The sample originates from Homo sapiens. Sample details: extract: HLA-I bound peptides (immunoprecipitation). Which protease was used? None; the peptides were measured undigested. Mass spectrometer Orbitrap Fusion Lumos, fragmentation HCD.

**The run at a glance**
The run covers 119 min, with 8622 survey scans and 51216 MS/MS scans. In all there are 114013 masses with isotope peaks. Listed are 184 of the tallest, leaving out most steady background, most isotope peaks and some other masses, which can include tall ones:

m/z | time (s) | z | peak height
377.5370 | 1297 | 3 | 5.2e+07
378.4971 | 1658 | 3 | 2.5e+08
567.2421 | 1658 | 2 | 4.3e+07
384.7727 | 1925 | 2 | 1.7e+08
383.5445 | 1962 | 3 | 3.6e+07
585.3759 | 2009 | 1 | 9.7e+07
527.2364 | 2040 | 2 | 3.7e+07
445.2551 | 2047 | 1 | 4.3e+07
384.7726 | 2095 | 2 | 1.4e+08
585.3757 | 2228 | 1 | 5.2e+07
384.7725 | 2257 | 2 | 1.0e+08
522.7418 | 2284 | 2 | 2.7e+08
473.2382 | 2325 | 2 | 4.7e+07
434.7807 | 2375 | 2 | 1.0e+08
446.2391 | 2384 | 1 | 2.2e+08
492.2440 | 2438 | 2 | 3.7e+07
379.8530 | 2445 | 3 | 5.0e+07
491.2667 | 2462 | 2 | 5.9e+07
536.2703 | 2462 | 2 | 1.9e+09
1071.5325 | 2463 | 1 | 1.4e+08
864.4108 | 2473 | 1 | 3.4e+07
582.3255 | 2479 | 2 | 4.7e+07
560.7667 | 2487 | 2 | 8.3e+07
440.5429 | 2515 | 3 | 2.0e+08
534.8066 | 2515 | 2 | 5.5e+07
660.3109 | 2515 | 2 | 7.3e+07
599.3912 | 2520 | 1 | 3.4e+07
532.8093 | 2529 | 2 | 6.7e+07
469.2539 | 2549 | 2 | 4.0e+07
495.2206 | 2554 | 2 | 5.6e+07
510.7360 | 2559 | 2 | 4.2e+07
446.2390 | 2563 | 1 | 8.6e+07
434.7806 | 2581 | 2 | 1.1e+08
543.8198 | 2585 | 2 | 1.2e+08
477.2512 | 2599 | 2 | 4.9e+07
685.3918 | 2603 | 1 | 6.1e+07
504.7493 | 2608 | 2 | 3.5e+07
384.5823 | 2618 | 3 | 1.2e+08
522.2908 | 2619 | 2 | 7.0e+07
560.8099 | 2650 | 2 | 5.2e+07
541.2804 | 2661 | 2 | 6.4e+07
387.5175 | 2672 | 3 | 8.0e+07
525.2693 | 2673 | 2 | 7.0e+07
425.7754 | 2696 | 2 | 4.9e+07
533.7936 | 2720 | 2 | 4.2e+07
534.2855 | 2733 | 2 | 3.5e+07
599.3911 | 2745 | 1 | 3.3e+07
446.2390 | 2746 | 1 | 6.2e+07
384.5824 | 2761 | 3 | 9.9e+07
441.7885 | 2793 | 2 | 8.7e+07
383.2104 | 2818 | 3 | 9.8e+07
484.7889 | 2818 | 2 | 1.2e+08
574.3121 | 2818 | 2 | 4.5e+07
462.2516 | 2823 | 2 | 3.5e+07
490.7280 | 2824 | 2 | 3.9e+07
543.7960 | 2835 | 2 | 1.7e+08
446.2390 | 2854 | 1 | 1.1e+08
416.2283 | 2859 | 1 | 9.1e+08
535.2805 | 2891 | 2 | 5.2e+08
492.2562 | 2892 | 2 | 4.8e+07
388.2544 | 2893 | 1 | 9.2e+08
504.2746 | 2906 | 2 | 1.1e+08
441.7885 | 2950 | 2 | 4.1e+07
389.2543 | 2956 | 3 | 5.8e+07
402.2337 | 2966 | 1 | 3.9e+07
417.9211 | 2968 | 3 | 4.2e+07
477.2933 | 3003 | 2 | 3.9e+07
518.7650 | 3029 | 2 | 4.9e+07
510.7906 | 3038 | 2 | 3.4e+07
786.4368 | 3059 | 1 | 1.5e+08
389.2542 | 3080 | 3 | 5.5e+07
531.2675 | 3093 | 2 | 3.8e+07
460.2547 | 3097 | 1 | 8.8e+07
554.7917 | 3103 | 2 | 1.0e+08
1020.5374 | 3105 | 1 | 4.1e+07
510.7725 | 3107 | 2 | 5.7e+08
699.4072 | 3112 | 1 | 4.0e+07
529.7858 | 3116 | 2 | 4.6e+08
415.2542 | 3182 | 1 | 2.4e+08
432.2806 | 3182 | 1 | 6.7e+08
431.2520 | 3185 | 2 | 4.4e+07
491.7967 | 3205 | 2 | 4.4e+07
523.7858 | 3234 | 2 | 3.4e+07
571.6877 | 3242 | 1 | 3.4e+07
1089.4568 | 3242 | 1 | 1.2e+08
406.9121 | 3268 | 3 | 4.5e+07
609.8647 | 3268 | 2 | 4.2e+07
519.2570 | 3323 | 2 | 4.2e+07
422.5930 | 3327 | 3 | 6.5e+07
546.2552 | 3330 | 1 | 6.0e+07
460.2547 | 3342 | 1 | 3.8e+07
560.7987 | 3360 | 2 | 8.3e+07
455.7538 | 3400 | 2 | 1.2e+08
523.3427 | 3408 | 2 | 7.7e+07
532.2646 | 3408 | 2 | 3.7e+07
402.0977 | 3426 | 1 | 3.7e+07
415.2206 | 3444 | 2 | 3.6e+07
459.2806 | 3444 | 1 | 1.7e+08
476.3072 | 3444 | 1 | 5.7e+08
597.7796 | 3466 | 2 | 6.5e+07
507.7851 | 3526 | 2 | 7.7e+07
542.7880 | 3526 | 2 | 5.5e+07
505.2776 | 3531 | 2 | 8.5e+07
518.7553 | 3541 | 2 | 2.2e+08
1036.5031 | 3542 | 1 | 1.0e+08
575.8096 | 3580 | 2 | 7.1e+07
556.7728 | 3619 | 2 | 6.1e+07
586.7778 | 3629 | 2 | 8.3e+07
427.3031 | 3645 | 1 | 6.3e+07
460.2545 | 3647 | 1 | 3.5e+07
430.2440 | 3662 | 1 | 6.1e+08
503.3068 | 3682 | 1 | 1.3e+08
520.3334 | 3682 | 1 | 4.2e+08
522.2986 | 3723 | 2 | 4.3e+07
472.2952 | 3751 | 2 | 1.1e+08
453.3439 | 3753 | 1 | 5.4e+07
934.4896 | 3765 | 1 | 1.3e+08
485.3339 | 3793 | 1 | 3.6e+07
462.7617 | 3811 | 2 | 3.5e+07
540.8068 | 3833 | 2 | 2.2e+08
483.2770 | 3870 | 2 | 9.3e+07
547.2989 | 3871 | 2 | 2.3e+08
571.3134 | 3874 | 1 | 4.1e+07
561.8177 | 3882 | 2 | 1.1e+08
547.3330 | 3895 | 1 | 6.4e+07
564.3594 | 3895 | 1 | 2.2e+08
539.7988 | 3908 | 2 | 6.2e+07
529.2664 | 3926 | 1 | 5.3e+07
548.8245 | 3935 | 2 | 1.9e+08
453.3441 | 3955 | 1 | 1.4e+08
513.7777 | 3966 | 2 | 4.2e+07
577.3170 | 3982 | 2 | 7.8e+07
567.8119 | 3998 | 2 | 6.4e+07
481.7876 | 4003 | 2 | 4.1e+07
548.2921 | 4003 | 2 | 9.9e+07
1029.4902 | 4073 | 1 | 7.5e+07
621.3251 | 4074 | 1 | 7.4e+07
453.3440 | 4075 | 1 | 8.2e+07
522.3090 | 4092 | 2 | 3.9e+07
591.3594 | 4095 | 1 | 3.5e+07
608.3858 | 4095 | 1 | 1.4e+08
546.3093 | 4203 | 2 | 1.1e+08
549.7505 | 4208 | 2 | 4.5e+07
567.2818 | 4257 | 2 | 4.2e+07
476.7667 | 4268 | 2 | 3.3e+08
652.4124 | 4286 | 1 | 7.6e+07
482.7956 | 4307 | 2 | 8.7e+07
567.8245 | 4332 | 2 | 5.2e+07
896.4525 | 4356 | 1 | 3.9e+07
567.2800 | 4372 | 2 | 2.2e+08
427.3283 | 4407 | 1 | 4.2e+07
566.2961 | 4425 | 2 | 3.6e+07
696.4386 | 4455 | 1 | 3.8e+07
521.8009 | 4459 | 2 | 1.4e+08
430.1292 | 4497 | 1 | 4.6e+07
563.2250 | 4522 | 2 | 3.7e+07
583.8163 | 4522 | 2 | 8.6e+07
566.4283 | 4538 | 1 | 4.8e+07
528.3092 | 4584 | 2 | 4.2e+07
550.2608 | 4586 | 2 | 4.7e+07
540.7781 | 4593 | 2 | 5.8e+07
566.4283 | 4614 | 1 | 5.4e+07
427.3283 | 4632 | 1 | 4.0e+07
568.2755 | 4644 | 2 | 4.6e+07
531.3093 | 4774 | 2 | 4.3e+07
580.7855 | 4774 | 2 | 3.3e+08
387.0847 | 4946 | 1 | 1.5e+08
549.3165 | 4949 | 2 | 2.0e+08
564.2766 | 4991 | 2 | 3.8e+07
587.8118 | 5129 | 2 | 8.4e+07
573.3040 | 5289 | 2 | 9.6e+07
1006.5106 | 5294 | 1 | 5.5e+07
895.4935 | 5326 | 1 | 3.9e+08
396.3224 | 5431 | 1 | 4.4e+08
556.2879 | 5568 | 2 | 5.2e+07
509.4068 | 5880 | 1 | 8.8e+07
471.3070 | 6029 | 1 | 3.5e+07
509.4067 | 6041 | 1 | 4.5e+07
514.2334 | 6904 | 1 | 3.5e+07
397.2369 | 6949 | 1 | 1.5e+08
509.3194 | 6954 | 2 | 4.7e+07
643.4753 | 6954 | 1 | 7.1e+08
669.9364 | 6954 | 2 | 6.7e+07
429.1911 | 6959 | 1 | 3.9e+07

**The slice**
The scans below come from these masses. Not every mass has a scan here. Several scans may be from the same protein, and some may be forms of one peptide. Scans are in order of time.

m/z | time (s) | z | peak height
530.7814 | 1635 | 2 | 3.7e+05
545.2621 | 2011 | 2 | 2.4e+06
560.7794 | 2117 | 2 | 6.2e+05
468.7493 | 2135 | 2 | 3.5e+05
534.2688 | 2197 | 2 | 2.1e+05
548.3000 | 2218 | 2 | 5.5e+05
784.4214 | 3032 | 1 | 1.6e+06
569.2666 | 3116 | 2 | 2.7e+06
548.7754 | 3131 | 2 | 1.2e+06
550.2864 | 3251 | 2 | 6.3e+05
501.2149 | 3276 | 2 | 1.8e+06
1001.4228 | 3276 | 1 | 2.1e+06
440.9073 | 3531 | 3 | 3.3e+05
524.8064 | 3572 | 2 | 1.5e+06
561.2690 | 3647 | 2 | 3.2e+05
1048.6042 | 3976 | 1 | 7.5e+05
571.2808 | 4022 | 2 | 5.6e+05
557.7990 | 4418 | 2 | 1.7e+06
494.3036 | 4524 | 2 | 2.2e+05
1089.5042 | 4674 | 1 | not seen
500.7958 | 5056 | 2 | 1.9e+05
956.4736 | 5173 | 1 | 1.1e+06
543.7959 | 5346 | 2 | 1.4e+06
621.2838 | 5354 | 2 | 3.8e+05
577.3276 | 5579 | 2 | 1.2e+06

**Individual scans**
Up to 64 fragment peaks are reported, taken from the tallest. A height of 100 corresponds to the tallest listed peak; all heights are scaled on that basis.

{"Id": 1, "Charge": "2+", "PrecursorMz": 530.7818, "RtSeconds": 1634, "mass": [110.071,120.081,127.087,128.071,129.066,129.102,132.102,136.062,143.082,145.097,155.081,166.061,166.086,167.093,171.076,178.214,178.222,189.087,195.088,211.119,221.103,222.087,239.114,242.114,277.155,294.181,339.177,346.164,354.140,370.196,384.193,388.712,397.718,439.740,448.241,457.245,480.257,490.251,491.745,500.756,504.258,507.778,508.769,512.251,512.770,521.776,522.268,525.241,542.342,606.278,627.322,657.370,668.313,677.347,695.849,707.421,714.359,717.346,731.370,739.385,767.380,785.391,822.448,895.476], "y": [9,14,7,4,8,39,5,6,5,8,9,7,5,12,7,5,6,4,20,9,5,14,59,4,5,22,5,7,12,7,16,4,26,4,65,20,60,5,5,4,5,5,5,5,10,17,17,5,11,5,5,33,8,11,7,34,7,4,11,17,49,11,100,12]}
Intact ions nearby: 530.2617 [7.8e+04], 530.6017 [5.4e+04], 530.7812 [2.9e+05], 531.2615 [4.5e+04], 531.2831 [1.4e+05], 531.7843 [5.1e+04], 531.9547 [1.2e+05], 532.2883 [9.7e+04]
Annotation:
ion	m/z
immonium H	110.071
immonium F	120.081
y1	166.086
a2	211.119
b2-H2O	221.103
b2	239.114
y2-NH3	277.155
y2	294.181
b3	354.140
b7^2	384.193
b8^2	448.241
y8^2	480.257
precursor-H2O^2	521.776
precursor-NH3^2	522.268
b6	668.313
y6	707.421
a7	739.385
b7	767.380
y7	822.448
b8	895.476
Best hit: THDSRAVKF
Certainty: very strong

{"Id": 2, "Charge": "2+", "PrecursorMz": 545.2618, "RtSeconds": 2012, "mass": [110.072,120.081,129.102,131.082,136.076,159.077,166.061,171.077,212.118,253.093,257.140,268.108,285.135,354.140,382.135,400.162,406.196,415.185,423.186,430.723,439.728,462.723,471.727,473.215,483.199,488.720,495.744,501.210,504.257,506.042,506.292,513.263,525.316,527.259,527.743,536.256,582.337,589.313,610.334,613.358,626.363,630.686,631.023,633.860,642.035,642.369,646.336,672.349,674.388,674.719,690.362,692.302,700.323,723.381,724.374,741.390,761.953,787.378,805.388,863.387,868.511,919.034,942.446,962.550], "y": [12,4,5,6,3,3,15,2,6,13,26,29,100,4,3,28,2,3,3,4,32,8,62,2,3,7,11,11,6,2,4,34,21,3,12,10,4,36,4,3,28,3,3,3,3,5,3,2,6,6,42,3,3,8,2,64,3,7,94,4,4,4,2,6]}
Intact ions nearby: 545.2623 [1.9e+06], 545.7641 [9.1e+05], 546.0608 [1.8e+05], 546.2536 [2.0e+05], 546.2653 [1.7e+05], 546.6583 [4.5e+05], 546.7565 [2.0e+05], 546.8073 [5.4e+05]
Annotation:
ion	m/z
immonium H	110.072
immonium F	120.081
internal HD	253.093
a2	257.140
b2	285.135
internal HDT	354.140
b3	400.162
b7^2	406.196
y8-CH4SO^2	439.728
y8-H2O^2	462.723
y8^2	471.727
a4	473.215
b4-H2O	483.199
b4	501.210
precursor-CH4SO^2	513.263
y5-CH4SO	525.316
precursor-H2O^2	536.256
y5	589.313
y6-CH4SO	626.363
y6-H2O	672.349
y6	690.362
y7-CH4SO	741.390
y7-H2O	787.378
y7	805.388
y8	942.446
Best hit: FHDTPGRM[Oxidation]L
Certainty: very strong

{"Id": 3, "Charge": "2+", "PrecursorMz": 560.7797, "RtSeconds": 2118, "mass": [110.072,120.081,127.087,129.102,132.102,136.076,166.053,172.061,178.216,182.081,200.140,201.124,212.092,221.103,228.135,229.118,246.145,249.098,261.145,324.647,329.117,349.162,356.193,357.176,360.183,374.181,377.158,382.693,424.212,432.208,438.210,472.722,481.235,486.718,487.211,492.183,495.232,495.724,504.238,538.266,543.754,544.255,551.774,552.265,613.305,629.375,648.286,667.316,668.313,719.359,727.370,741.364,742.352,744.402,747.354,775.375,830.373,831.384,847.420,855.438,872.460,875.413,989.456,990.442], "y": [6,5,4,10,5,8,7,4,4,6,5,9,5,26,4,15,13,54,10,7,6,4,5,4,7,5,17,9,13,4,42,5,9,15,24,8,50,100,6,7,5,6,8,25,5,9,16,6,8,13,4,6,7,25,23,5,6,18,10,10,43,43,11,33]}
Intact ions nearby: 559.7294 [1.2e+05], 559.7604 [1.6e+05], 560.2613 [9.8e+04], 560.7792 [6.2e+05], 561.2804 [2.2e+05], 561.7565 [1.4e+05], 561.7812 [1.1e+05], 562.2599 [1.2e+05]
Annotation:
ion	m/z
immonium H	110.072
y1	132.102
a2	221.103
y2-H2O	228.135
y2-NH3	229.118
y2	246.145
b2	249.098
b5^2	324.647
a3	349.162
y3-H2O	356.193
y3-NH3	357.176
b6^2	374.181
b3	377.158
b7^2	438.210
b8-NH3^2	486.718
b4	492.183
b8^2	495.232
precursor-H2O^2	551.774
precursor-NH3^2	552.265
y5	629.375
b5	648.286
a6	719.359
y6-NH3	727.370
y6	744.402
b6	747.354
a7	847.420
y7-NH3	855.438
y7	872.460
b7	875.413
b8	989.456
Best hit: [Gln->pyro-Glu]-QHQDRVQNL
Certainty: very strong

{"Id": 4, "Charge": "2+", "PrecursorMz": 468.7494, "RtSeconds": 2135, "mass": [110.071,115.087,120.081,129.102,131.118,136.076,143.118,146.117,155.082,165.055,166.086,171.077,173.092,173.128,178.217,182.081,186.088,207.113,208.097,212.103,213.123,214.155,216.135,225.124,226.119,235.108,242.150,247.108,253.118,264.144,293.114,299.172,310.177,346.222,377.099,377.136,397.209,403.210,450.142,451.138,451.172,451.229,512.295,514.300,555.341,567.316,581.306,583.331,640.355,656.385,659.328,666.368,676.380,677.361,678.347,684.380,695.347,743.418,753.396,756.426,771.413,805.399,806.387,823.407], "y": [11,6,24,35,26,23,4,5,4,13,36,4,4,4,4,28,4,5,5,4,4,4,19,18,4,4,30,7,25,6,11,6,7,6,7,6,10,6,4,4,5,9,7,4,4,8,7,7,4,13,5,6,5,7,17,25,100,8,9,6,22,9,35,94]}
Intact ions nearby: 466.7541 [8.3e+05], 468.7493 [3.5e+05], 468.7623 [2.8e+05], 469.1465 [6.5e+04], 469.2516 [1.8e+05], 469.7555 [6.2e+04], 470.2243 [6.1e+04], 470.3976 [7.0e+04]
Annotation:
ion	m/z
immonium F	120.081
internal AT-H2O	155.082
y1	166.086
internal AT	173.092
a2	214.155
b2-NH3	225.124
y2-H2O	235.108
b2	242.150
y2	253.118
b4	512.295
y5	581.306
b5	583.331
a6	656.385
b6-H2O	666.368
b6	684.380
y6	695.347
a7	743.418
b7-H2O	753.396
b7	771.413
y7-H2O	805.399
y7-NH3	806.387
y7	823.407
Best hit: IQNRATSF
Certainty: very strong

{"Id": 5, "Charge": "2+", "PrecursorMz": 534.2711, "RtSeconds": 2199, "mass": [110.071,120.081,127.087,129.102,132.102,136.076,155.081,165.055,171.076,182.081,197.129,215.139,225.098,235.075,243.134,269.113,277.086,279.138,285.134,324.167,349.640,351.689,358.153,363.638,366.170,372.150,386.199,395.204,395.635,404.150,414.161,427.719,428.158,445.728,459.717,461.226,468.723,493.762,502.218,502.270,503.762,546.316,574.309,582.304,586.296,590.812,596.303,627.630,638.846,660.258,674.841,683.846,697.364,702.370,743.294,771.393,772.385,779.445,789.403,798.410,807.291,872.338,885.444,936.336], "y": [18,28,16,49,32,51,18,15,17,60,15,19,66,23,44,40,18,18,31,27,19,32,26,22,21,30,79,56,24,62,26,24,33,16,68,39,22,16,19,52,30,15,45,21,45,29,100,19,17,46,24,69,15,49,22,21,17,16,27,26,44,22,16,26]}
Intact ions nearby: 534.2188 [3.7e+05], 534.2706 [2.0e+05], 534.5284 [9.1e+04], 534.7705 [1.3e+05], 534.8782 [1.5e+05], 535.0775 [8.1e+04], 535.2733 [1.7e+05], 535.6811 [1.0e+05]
Annotation:
ion	m/z
immonium H	110.071
y1	132.102
y2-CH4SO	215.139
b2	225.098
y2	279.138
b3	324.167
b6^2	351.689
y3	366.170
b7-H2O^2	386.199
b7^2	395.204
b8-H2O^2	459.717
b4	461.226
b8^2	468.723
precursor-CH4SO^2	502.270
a5	546.316
b5	574.309
b6	702.370
b7-H2O	771.393
y7-CH4SO	779.445
b7	789.403
Best hit: SHVHIQSM[Oxidation]L
Certainty: very strong

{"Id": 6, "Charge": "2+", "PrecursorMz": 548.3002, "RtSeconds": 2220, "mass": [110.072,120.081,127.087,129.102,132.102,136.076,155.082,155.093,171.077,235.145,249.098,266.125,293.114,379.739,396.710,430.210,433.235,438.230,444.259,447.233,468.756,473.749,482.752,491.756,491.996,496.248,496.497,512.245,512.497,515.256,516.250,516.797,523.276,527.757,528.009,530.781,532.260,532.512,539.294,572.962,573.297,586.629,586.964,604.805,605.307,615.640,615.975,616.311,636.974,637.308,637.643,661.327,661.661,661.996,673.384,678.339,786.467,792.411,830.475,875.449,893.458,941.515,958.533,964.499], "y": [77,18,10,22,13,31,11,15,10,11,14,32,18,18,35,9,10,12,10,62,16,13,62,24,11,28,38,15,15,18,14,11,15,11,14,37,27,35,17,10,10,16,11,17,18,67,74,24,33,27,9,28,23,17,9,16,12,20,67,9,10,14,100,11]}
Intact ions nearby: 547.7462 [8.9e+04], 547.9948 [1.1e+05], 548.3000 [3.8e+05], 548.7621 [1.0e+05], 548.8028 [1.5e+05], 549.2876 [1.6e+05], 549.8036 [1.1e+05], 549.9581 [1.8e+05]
Annotation:
ion	m/z
immonium H	110.072
y1	132.102
b2-NH3	249.098
b2	266.125
b6^2	396.710
b7-H2O^2	438.230
b7^2	447.233
b8-H2O^2	473.749
b8^2	482.752
precursor-H2O^2	539.294
b6	792.411
y7	830.475
b7-H2O	875.449
b7	893.458
y8-NH3	941.515
y8	958.533
b8	964.499
Best hit: HQQRLETAL
Certainty: very strong

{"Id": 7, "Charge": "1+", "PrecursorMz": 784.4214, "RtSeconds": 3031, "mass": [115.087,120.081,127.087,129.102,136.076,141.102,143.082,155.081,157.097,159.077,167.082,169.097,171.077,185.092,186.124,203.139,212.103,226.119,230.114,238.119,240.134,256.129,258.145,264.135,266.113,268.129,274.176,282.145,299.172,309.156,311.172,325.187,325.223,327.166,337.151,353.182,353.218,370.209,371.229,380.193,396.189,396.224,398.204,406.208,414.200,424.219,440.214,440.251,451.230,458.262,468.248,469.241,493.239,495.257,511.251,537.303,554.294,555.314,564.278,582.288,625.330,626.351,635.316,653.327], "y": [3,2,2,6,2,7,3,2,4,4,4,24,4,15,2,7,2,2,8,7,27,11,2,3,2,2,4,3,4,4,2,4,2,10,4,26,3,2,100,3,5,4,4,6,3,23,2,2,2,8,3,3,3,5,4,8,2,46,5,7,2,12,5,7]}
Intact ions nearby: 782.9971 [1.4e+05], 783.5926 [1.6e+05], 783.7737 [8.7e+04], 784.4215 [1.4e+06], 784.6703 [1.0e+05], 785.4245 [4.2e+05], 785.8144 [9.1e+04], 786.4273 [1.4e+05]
Annotation:
ion	m/z
internal AA-CO	115.087
internal AP-CO	141.102
internal AA	143.082
internal PS-CO	157.097
b2	159.077
internal PS-H2O	167.082
internal AP	169.097
internal PS	185.092
y2	203.139
b3	230.114
internal APS-H2O	238.119
internal AAP	240.134
internal APS	256.129
internal PSP-H2O	264.135
y3	274.176
internal PSP	282.145
a4	299.172
b4-H2O	309.156
b4	327.166
internal APSP	353.182
y4-H2O	353.218
y4	371.229
b5-H2O	396.189
b5	414.200
internal PSPAA	424.219
y5-H2O	440.251
y5	458.262
b6-H2O	493.239
b6	511.251
y6-H2O	537.303
a7	554.294
y6	555.314
b7-H2O	564.278
b7	582.288
a8	625.330
y7	626.351
b8-H2O	635.316
b8	653.327
Best hit: SAAPSPAAL
Certainty: very strong

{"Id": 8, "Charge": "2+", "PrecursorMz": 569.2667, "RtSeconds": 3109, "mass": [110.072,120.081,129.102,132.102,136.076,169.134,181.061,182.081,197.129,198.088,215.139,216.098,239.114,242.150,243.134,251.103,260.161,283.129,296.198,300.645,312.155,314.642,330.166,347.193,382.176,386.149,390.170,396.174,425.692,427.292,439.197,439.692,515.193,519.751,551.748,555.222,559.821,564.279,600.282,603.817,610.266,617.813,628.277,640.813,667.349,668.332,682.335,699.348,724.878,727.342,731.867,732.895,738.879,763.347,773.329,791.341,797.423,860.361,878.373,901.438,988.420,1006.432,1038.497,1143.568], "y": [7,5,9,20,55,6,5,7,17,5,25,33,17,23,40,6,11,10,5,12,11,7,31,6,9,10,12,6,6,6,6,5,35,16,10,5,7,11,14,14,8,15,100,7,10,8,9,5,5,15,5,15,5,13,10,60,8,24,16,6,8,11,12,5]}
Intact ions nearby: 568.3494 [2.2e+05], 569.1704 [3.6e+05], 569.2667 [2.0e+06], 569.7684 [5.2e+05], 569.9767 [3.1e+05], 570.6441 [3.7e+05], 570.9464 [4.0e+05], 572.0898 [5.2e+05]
Annotation:
ion	m/z
immonium H	110.072
y1	132.102
immonium Y	136.076
internal SQ-H2O	198.088
internal SQ	216.098
b2	239.114
y2-H2O	242.150
y2-NH3	243.134
internal YS	251.103
y2	260.161
b5^2	314.642
y3-NH3	330.166
y3	347.193
b3	386.149
internal M[Oxidation]EL	390.170
b6^2	396.174
b7^2	439.692
b4	515.193
b5-CH4SO	564.279
a5	600.282
b5-H2O	610.266
b5	628.277
b6-CH4SO	727.342
a6	763.347
b6-H2O	773.329
b6	791.341
b7-H2O	860.361
b7	878.373
b8-H2O	988.420
b8	1006.432
Best hit: THM[Oxidation]ELYSQL
Certainty: very strong

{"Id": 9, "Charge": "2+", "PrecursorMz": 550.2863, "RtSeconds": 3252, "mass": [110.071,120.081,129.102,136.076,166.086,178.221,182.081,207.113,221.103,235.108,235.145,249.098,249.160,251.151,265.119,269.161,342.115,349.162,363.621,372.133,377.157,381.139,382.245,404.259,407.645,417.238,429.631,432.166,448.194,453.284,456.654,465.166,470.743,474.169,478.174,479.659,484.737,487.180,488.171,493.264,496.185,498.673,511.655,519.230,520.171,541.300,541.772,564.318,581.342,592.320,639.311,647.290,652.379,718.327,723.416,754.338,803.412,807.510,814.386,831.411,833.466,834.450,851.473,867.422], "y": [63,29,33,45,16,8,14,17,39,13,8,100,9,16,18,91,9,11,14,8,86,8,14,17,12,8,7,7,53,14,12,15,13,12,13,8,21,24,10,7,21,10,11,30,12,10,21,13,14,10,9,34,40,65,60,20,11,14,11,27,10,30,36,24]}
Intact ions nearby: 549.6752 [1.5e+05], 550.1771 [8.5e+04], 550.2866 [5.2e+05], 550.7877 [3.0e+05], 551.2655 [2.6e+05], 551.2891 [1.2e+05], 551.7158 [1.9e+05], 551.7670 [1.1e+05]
Annotation:
ion	m/z
immonium H	110.071
a2	221.103
b2	249.098
y2-H2O	251.151
y2	269.161
a3	349.162
b3	377.157
y3	382.245
b4	448.194
y4	453.284
b9^2	484.737
b5	519.230
precursor-NH3^2	541.772
y5-NH3	564.318
y5	581.342
b6	647.290
y6	652.379
b7	718.327
y7	723.416
a8	803.412
b8-NH3	814.386
b8	831.411
y8-NH3	834.450
y8	851.473
Best hit: [Gln->pyro-Glu]-QHQAAQALHL
Certainty: very strong

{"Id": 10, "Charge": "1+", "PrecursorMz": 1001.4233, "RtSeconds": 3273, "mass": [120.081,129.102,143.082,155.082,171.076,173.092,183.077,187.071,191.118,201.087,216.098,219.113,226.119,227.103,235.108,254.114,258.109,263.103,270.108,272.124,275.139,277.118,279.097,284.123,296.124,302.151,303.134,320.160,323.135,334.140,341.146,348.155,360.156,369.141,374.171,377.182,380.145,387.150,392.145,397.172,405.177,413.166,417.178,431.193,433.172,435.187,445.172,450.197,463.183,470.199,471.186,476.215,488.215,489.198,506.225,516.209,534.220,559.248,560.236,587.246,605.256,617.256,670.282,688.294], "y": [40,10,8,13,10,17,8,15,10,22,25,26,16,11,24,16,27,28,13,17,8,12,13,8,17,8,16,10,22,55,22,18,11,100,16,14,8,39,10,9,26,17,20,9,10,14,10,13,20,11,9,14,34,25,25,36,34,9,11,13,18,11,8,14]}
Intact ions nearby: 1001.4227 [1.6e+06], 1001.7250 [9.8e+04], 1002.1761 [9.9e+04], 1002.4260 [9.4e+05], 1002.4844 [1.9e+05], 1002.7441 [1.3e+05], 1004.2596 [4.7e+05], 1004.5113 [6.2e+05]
Annotation:
ion	m/z
immonium F	120.081
a2	173.092
b2	201.087
internal AAD	258.109
b3	272.124
y2	296.124
internal FAT-H2O	302.151
internal FAT	320.160
internal ADF	334.140
b4-H2O	369.141
b4	387.150
y3	397.172
internal AADF	405.177
internal DFAT	435.187
y4-H2O	450.197
a5	506.225
b5-H2O	516.209
b5	534.220
b6-H2O	587.246
b6	605.256
b7-H2O	688.294
Best hit: EAADFATNY
Certainty: very strong

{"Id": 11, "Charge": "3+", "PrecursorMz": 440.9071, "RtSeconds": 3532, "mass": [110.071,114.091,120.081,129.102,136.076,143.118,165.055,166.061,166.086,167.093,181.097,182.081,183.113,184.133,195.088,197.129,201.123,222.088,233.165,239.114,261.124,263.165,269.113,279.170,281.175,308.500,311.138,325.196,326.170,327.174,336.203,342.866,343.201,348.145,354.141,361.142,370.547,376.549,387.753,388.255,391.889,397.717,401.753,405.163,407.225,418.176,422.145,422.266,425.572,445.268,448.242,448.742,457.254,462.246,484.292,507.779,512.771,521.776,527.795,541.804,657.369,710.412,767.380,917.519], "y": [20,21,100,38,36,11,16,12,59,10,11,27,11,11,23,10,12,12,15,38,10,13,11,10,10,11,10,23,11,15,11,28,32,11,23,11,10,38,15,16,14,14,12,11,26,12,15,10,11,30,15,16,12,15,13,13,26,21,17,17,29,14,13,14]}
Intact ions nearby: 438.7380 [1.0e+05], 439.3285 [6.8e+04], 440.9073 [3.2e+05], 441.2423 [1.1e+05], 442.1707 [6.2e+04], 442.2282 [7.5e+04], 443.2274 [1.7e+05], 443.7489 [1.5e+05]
Relative to scan 1, this peptide measures about 260.15 Da heavier. Recurring here: that scan's b2, b3, b7, b8^2 and y1.
Annotation:
ion	m/z
immonium H	110.071
immonium F	120.081
y1	166.086
b2	239.114
y2	279.170
b3	354.141
y10^3	407.225
b8^2	448.242
b8^2 isotope	448.742
y8^2	484.292
b9-H2O^2	512.771
b9^2	521.776
y9^2	541.804
b7	767.380
Best hit: THDSRAVKFLF
Certainty: very strong

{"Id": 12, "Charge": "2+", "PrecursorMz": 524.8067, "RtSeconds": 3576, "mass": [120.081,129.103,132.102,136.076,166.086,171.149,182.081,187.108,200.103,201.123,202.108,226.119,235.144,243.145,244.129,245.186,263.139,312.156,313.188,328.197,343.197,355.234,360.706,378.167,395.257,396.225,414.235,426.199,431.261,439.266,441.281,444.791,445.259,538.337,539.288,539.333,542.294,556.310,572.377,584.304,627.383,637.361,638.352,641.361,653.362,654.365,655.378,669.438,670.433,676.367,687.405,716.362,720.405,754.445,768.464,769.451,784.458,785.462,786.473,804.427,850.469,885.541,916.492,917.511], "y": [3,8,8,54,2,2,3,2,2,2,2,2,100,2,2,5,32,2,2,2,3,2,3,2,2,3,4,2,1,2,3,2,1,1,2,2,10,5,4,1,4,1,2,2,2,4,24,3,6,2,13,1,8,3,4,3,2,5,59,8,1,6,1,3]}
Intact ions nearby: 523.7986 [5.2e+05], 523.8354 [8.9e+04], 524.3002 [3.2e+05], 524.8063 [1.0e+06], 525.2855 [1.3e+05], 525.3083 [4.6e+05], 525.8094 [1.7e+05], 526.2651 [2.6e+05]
Annotation:
ion	m/z
y1	132.102
immonium Y	136.076
internal AQ	200.103
a2	235.144
internal DK	244.129
y2	245.186
b2	263.139
internal AQL	313.188
internal KAQ	328.197
internal VDK	343.197
y3-H2O	355.234
internal VDKA	414.235
internal KAQL	441.281
y5	572.377
b6	676.367
y6	687.405
y7-H2O	768.464
y7-NH3	769.451
y7	786.473
b7	804.427
y8	885.541
b8	917.511
Best hit: YVVDKAQLL
Certainty: very strong

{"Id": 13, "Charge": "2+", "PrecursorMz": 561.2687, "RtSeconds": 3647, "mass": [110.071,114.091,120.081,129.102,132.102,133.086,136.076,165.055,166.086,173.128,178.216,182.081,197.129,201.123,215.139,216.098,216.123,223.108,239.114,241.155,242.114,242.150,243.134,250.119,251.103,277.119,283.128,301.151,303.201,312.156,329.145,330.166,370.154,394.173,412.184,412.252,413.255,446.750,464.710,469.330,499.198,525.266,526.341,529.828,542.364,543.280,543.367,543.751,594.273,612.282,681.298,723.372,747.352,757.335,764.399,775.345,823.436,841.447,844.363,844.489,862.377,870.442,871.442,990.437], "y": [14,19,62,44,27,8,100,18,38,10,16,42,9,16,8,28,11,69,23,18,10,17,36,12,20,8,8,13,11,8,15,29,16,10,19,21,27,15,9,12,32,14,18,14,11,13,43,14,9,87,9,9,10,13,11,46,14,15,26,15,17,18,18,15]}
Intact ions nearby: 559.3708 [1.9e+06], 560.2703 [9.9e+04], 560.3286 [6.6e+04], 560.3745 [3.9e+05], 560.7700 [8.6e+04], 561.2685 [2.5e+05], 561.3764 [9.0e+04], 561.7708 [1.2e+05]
Relative to scan 8, the neutral mass is about 16.00 Da lighter. Shared peaks include scan 8's b2 and y1. Moved by the same mass: scan 8's b3 to 370.154, b4 to 499.198, b5 to 612.282, b6 to 775.345, b7 to 862.377.
Annotation:
ion	m/z
immonium H	110.071
y1-H2O	114.091
y1	132.102
immonium Y	136.076
b2	239.114
y2-H2O	242.150
y2-NH3	243.134
y3-NH3	330.166
b3	370.154
b4	499.198
b5-H2O	594.273
b5	612.282
a6	747.352
b6-H2O	757.335
b6	775.345
b7-H2O	844.363
b7	862.377
b8	990.437
Best hit: THMELYSQL
Certainty: very strong

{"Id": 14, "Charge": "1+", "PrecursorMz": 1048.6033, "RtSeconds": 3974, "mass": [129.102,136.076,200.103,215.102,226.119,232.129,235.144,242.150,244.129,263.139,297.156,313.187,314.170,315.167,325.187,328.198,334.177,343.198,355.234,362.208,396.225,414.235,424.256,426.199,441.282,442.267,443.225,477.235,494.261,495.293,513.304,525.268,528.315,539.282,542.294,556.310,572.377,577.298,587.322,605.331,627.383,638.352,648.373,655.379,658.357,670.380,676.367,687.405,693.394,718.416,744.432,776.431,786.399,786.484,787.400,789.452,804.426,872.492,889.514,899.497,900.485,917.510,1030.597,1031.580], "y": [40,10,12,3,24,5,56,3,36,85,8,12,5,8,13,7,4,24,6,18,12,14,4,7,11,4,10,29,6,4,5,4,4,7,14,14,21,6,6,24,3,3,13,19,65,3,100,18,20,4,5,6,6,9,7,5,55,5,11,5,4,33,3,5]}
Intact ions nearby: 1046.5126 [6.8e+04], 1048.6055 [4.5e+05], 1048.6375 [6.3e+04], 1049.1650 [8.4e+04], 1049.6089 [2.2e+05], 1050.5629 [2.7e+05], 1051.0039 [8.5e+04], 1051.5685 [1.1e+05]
Same neutral mass as scan 12, at another charge, but 7 min later. Shared peaks include scan 12's b2, b6, b7, b8, y5 and y6.
Annotation:
ion	m/z
immonium Y	136.076
internal AQ	200.103
internal VD	215.102
a2	235.144
internal QL	242.150
internal DK	244.129
b2	263.139
internal AQL	313.187
internal VVD	314.170
internal DKA	315.167
internal KAQ	328.198
internal VDK	343.198
y3-H2O	355.234
b3	362.208
internal VDKA	414.235
internal KAQL	441.282
internal VVDK	442.267
internal DKAQ	443.225
b4	477.235
y5	572.377
b5-H2O	587.322
b5	605.331
a6	648.373
b6-H2O	658.357
y6-NH3	670.380
b6	676.367
y6	687.405
a7	776.431
b7-NH3	787.400
b7	804.426
a8	889.514
b8-H2O	899.497
b8-NH3	900.485
b8	917.510
precursor-H2O	1030.597
precursor-NH3	1031.580
Best hit: YVVDKAQLL
Certainty: very strong

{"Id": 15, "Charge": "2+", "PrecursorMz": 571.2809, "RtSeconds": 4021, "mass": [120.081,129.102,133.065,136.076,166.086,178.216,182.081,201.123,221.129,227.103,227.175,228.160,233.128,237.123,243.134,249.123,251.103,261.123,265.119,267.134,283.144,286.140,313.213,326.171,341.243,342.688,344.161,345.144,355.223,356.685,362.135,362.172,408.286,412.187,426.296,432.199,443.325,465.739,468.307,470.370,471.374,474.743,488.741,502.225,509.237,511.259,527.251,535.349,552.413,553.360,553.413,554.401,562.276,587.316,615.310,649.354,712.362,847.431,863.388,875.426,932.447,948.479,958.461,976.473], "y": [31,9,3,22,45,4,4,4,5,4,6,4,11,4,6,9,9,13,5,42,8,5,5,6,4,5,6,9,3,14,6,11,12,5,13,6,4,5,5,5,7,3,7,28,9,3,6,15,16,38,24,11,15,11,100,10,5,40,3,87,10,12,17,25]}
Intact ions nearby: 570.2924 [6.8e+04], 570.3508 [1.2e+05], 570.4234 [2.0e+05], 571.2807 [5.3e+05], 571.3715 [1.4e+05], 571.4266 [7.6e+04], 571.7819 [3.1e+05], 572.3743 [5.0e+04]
Annotation:
ion	m/z
immonium F	120.081
immonium Y	136.076
y1	166.086
internal PY-CO	233.128
internal YT-CO	237.123
internal EL	243.134
y2-H2O	249.123
internal PY	261.123
internal YT	265.119
y2	267.134
internal PYT-H2O	344.161
b6^2	356.685
internal PYT	362.172
y3-H2O	412.187
b8^2	488.741
b4	502.225
y4-H2O	509.237
y4	527.251
precursor-H2O^2	562.276
a5	587.316
b5	615.310
b6	712.362
a7	847.431
b7	875.426
a8	948.479
b8-H2O	958.461
b8	976.473
Best hit: TRDELPYTF
Certainty: very strong

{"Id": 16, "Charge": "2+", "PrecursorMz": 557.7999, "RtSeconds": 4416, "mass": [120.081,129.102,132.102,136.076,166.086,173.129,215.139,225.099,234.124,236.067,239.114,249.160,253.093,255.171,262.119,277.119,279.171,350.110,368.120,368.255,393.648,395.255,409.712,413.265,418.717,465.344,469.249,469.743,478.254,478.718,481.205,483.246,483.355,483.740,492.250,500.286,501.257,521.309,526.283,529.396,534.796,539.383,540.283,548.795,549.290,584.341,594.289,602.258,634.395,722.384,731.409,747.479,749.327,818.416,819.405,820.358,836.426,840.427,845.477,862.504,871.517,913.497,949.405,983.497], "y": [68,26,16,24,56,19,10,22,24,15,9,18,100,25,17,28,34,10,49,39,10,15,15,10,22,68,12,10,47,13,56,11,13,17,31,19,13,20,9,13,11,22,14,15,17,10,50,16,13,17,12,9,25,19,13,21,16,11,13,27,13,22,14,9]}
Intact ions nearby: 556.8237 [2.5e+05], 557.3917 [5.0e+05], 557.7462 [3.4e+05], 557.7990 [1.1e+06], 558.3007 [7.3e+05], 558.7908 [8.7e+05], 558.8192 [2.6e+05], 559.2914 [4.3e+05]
Annotation:
ion	m/z
immonium F	120.081
y1	132.102
a2	225.099
internal NF-CO	234.124
b2	253.093
internal NF	262.119
y2	279.171
b3-H2O	350.110
b3	368.120
b7-H2O^2	409.712
b7^2	418.717
b4	481.205
b8-H2O^2	483.246
b8-NH3^2	483.740
b8^2	492.250
y8^2	500.286
y4	521.309
precursor-H2O^2	548.795
precursor-NH3^2	549.290
b5	594.289
y5	634.395
b6	722.384
y6	747.479
b7-H2O	818.416
b7-NH3	819.405
b7	836.426
y7-NH3	845.477
y7	862.504
b8	983.497
Best hit: DHDLLKNFI
Certainty: very strong

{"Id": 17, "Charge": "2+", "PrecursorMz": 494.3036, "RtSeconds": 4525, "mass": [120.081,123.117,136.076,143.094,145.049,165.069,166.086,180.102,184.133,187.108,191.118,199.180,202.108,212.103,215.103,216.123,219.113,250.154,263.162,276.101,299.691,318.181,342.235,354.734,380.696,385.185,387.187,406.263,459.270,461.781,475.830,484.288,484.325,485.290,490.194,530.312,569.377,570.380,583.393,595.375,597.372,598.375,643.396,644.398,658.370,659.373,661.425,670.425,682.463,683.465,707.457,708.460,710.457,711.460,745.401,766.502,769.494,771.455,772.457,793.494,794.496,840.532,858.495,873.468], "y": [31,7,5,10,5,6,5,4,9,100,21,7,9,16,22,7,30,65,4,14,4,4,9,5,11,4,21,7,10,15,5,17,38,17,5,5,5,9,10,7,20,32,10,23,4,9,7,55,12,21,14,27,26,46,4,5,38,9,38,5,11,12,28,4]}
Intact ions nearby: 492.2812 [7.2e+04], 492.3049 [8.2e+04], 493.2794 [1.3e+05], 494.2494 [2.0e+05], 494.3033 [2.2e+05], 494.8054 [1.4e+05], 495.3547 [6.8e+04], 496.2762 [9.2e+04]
Annotation:
ion	m/z
immonium F	120.081
a2	191.118
b2	219.113
b3	318.181
y4	484.325
y5	583.393
y6	670.425
y7	769.494
y8	840.532
Best hit: FAVSVPLRV
Certainty: very strong

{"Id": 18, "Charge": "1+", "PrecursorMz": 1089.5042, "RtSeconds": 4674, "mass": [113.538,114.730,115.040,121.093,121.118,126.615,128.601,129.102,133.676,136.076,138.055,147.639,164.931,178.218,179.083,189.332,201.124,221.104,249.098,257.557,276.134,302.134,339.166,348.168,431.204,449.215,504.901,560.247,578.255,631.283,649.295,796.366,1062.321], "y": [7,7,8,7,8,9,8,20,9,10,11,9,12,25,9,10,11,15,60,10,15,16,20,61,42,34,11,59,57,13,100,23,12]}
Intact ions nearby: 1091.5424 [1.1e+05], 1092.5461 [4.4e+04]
Annotation:
ion	m/z
internal VT	201.124
a2	221.104
b2	249.098
y2-H2O	276.134
internal TEA	302.134
b3	348.168
b4-H2O	431.204
b4	449.215
b5-H2O	560.247
b5	578.255
b6-H2O	631.283
b6	649.295
b7	796.366
Best hit: [Gln->pyro-Glu]-QHVTEAFQF
Certainty: very strong

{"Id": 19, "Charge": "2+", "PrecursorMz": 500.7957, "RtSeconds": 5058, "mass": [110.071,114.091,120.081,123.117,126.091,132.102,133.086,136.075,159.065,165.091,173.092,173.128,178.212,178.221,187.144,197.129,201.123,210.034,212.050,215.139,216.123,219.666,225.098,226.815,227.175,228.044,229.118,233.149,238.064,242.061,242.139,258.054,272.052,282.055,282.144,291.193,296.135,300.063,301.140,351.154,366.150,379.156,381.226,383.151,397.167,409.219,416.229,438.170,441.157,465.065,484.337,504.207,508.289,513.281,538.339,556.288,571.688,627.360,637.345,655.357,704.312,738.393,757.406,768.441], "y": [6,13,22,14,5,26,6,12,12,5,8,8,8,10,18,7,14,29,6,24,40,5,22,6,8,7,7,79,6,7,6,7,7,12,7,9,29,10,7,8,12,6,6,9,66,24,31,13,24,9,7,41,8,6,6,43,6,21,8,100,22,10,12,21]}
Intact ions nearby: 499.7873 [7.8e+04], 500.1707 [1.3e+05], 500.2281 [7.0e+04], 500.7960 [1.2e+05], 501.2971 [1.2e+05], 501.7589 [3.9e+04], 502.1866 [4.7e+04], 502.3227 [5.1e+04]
Annotation:
ion	m/z
immonium H	110.071
y1-H2O	114.091
immonium F	120.081
y1	132.102
y2-H2O	215.139
b2	225.098
y2	233.149
b3	296.135
a4	381.226
b4	409.219
b5	556.288
a6	627.360
b6-H2O	637.345
b6	655.357
b7	768.441
Best hit: SHAIFVITI
Certainty: very strong

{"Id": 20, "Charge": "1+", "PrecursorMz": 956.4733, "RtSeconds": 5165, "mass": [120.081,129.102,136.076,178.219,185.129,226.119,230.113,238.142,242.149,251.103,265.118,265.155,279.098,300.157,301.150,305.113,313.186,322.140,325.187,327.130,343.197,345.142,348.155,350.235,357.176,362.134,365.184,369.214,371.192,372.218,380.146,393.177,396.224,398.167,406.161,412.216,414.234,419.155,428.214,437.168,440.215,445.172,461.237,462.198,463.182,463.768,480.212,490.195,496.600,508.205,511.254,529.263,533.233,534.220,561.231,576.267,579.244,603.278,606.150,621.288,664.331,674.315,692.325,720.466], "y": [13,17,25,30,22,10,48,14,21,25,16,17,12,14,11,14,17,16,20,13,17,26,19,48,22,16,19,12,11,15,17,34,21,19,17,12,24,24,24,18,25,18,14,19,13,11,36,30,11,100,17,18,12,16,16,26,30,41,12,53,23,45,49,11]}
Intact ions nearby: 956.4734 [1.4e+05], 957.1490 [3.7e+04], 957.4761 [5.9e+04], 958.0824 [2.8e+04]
Annotation:
ion	m/z
immonium F	120.081
immonium Y	136.076
internal TGA	230.113
internal GAL	242.149
a2	251.103
y2	265.155
b2	279.098
internal GALA	313.186
internal YTG	322.140
internal TGAL	343.197
b3	380.146
internal YTGA	393.177
b4-H2O	419.155
b4	437.168
a5	480.212
b5-H2O	490.195
b5	508.205
b6-H2O	603.278
b6	621.288
a7	664.331
b7-H2O	674.315
b7	692.325
Best hit: DYTGALAVF
Certainty: very strong

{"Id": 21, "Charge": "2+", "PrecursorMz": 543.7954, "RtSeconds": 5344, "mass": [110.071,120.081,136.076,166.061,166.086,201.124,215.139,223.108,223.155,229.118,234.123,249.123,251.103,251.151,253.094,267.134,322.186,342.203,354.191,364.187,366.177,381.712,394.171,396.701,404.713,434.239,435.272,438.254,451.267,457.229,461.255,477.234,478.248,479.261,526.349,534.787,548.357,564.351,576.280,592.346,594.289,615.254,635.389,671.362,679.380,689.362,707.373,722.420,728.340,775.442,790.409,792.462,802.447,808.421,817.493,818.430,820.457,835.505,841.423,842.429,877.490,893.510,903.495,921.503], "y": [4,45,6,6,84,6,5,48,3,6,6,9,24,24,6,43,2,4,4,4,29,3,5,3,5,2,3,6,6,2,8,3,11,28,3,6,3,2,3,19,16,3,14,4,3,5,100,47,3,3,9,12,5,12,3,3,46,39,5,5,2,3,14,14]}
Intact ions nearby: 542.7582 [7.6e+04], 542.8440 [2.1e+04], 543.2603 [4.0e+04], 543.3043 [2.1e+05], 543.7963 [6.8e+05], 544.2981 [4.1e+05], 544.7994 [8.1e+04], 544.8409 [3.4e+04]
Annotation:
ion	m/z
immonium H	110.071
immonium F	120.081
y1	166.086
internal DI-CO	201.124
internal LT	215.139
a2	223.155
internal DI	229.118
y2-H2O	249.123
b2	251.151
internal HD	253.094
y2	267.134
internal DIL	342.203
b6^2	354.191
b3	366.177
a4	451.267
internal DILD	457.229
b8^2	461.255
y4-H2O	477.234
y8-H2O^2	478.248
b4	479.261
precursor-H2O^2	534.787
a5	564.351
b5	592.346
a6	679.380
b6-H2O	689.362
b6	707.373
a7	792.462
b7-H2O	802.447
y7-H2O	818.430
b7	820.457
a8	893.510
b8-H2O	903.495
b8	921.503
Best hit: IHDILDLTF
Certainty: very strong
Probable co-eluting peptide: SYLSSILRF, charge 2, m/z 543.30; its peaks: b2 251.103, y2 322.186, b3 364.187, y3 435.272, y4 548.357, y5 635.389, y6 722.420, y7 835.505

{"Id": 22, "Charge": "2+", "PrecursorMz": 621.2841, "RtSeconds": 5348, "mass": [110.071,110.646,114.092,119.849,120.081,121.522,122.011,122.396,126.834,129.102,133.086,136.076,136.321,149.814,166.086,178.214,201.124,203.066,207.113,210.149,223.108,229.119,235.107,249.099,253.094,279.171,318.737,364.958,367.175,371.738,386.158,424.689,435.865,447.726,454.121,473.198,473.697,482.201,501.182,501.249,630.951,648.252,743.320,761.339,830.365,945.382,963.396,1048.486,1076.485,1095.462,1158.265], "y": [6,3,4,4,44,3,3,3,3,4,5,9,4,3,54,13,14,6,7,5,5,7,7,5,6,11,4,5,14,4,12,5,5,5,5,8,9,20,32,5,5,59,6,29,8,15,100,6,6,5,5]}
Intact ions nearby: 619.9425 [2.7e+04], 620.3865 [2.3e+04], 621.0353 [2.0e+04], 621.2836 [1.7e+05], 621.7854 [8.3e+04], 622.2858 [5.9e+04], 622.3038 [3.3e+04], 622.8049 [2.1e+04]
Annotation:
ion	m/z
immonium H	110.071
immonium F	120.081
y1	166.086
internal LS	201.124
internal SD	203.066
internal DL	229.119
b2	249.099
internal HD	253.094
y2	279.171
b3	386.158
b7^2	424.689
b8-H2O^2	473.198
b8-H2O^2 isotope	473.697
b8^2	482.201
b4	501.182
b5	648.252
b6-H2O	743.320
b6	761.339
b7-H2O	830.365
b8-H2O	945.382
b8	963.396
a9	1048.486
b9	1076.485
Best hit: [Gln->pyro-Glu]-QHHDFLSDLF
Certainty: very strong

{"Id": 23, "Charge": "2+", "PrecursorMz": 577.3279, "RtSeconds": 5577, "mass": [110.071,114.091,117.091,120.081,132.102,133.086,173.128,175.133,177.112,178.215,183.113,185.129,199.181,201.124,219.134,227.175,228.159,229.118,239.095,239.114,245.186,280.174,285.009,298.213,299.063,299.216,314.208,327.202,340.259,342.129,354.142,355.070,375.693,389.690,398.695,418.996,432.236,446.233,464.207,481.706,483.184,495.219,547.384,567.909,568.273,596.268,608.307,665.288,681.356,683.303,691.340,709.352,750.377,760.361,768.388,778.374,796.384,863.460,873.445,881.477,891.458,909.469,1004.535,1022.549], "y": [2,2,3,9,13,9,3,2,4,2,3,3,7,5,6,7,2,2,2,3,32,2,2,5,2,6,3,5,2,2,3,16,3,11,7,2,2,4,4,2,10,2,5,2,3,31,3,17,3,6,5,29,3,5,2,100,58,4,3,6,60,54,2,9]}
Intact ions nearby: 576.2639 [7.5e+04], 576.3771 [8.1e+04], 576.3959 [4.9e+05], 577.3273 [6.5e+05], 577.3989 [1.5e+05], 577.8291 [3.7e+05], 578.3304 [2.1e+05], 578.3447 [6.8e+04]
Annotation:
ion	m/z
immonium H	110.071
y1-H2O	114.091
y1	132.102
internal IS-CO	173.128
internal IS-H2O	183.113
internal IS	201.124
y2-H2O	227.175
b2	239.114
y2	245.186
internal LIS	314.208
y3-H2O	340.259
b3	354.142
b7-H2O^2	389.690
b7^2	398.695
b8-H2O^2	446.233
b4	483.184
internal HDEL	495.219
a5	568.273
b5	596.268
a6	681.356
b6-H2O	691.340
b6	709.352
a7	768.388
b7-H2O	778.374
b7	796.384
a8	881.477
b8-H2O	891.458
b8	909.469
b9-H2O	1004.535
b9	1022.549
Best hit: THDELISLLL
Certainty: very strong

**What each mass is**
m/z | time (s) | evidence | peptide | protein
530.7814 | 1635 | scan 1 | THDSRAVKF | TRIP12
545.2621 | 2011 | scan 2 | FHDTPGRM[Oxidation]L | ACACB
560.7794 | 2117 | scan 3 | [Gln->pyro-Glu]-QHQDRVQNL | MACF1
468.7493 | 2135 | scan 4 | IQNRATSF | MACF1
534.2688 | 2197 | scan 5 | SHVHIQSM[Oxidation]L | ACACB
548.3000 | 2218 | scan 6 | HQQRLETAL | MACF1
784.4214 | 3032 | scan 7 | SAAPSPAAL | F8A1
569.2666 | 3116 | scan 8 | THM[Oxidation]ELYSQL | MACF1
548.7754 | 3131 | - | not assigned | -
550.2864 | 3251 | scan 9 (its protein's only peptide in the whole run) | [Gln->pyro-Glu]-QHQAAQALHL | ATXN2 (rests on one peptide)
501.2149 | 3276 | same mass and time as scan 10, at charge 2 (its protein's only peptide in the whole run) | EAADFATNY | MICAL2 (rests on one peptide)
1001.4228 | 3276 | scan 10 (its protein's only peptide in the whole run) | EAADFATNY | MICAL2 (rests on one peptide)
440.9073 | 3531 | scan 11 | THDSRAVKFLF | TRIP12
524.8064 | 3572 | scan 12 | YVVDKAQLL | SULT2A1
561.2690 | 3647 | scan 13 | THMELYSQL | MACF1
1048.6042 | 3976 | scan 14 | YVVDKAQLL | SULT2A1
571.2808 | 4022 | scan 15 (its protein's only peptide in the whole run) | TRDELPYTF | NOP14 (rests on one peptide)
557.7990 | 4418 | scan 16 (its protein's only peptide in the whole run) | DHDLLKNFI | RCBTB2 (rests on one peptide)
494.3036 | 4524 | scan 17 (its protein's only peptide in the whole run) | FAVSVPLRV | ARHGAP31 (rests on one peptide)
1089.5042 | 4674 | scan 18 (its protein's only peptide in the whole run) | [Gln->pyro-Glu]-QHVTEAFQF | PHGDH (rests on one peptide)
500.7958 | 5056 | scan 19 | SHAIFVITI | KIF3B
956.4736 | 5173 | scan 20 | DYTGALAVF | F8A1
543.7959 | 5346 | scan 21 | IHDILDLTF | HECW2
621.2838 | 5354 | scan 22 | [Gln->pyro-Glu]-QHHDFLSDLF | CEBPB
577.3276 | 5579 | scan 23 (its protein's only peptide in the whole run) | THDELISLLL | RAB11FIP5 (rests on one peptide)

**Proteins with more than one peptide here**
- Scans 1 and 11: 2 peptides of E3 ubiquitin-protein ligase TRIP12 (TRIP12, Q14669). These scans cover residues 1890-1900 of its 1992 residues.
- Scans 2 and 5: 2 peptides of Acetyl-CoA carboxylase 2 (ACACB, O00763). These scans cover residues 2300-2308 and 2351-2359 of its 2458 residues.
- Scans 3, 4, 6, 8 and 13: 4 peptides of Microtubule-actin cross-linking factor 1, isoforms 1/2/3/4/5 (MACF1, Q9UPN3). These scans cover residues 3666-3673, 4296-4304, 6374-6382 and 6869-6877 of its 7388 residues.
- Scans 7 and 20: 2 peptides of 40-kDa huntingtin-associated protein (F8A1, P23610). These scans cover residues 196-204 and 251-259 of its 371 residues.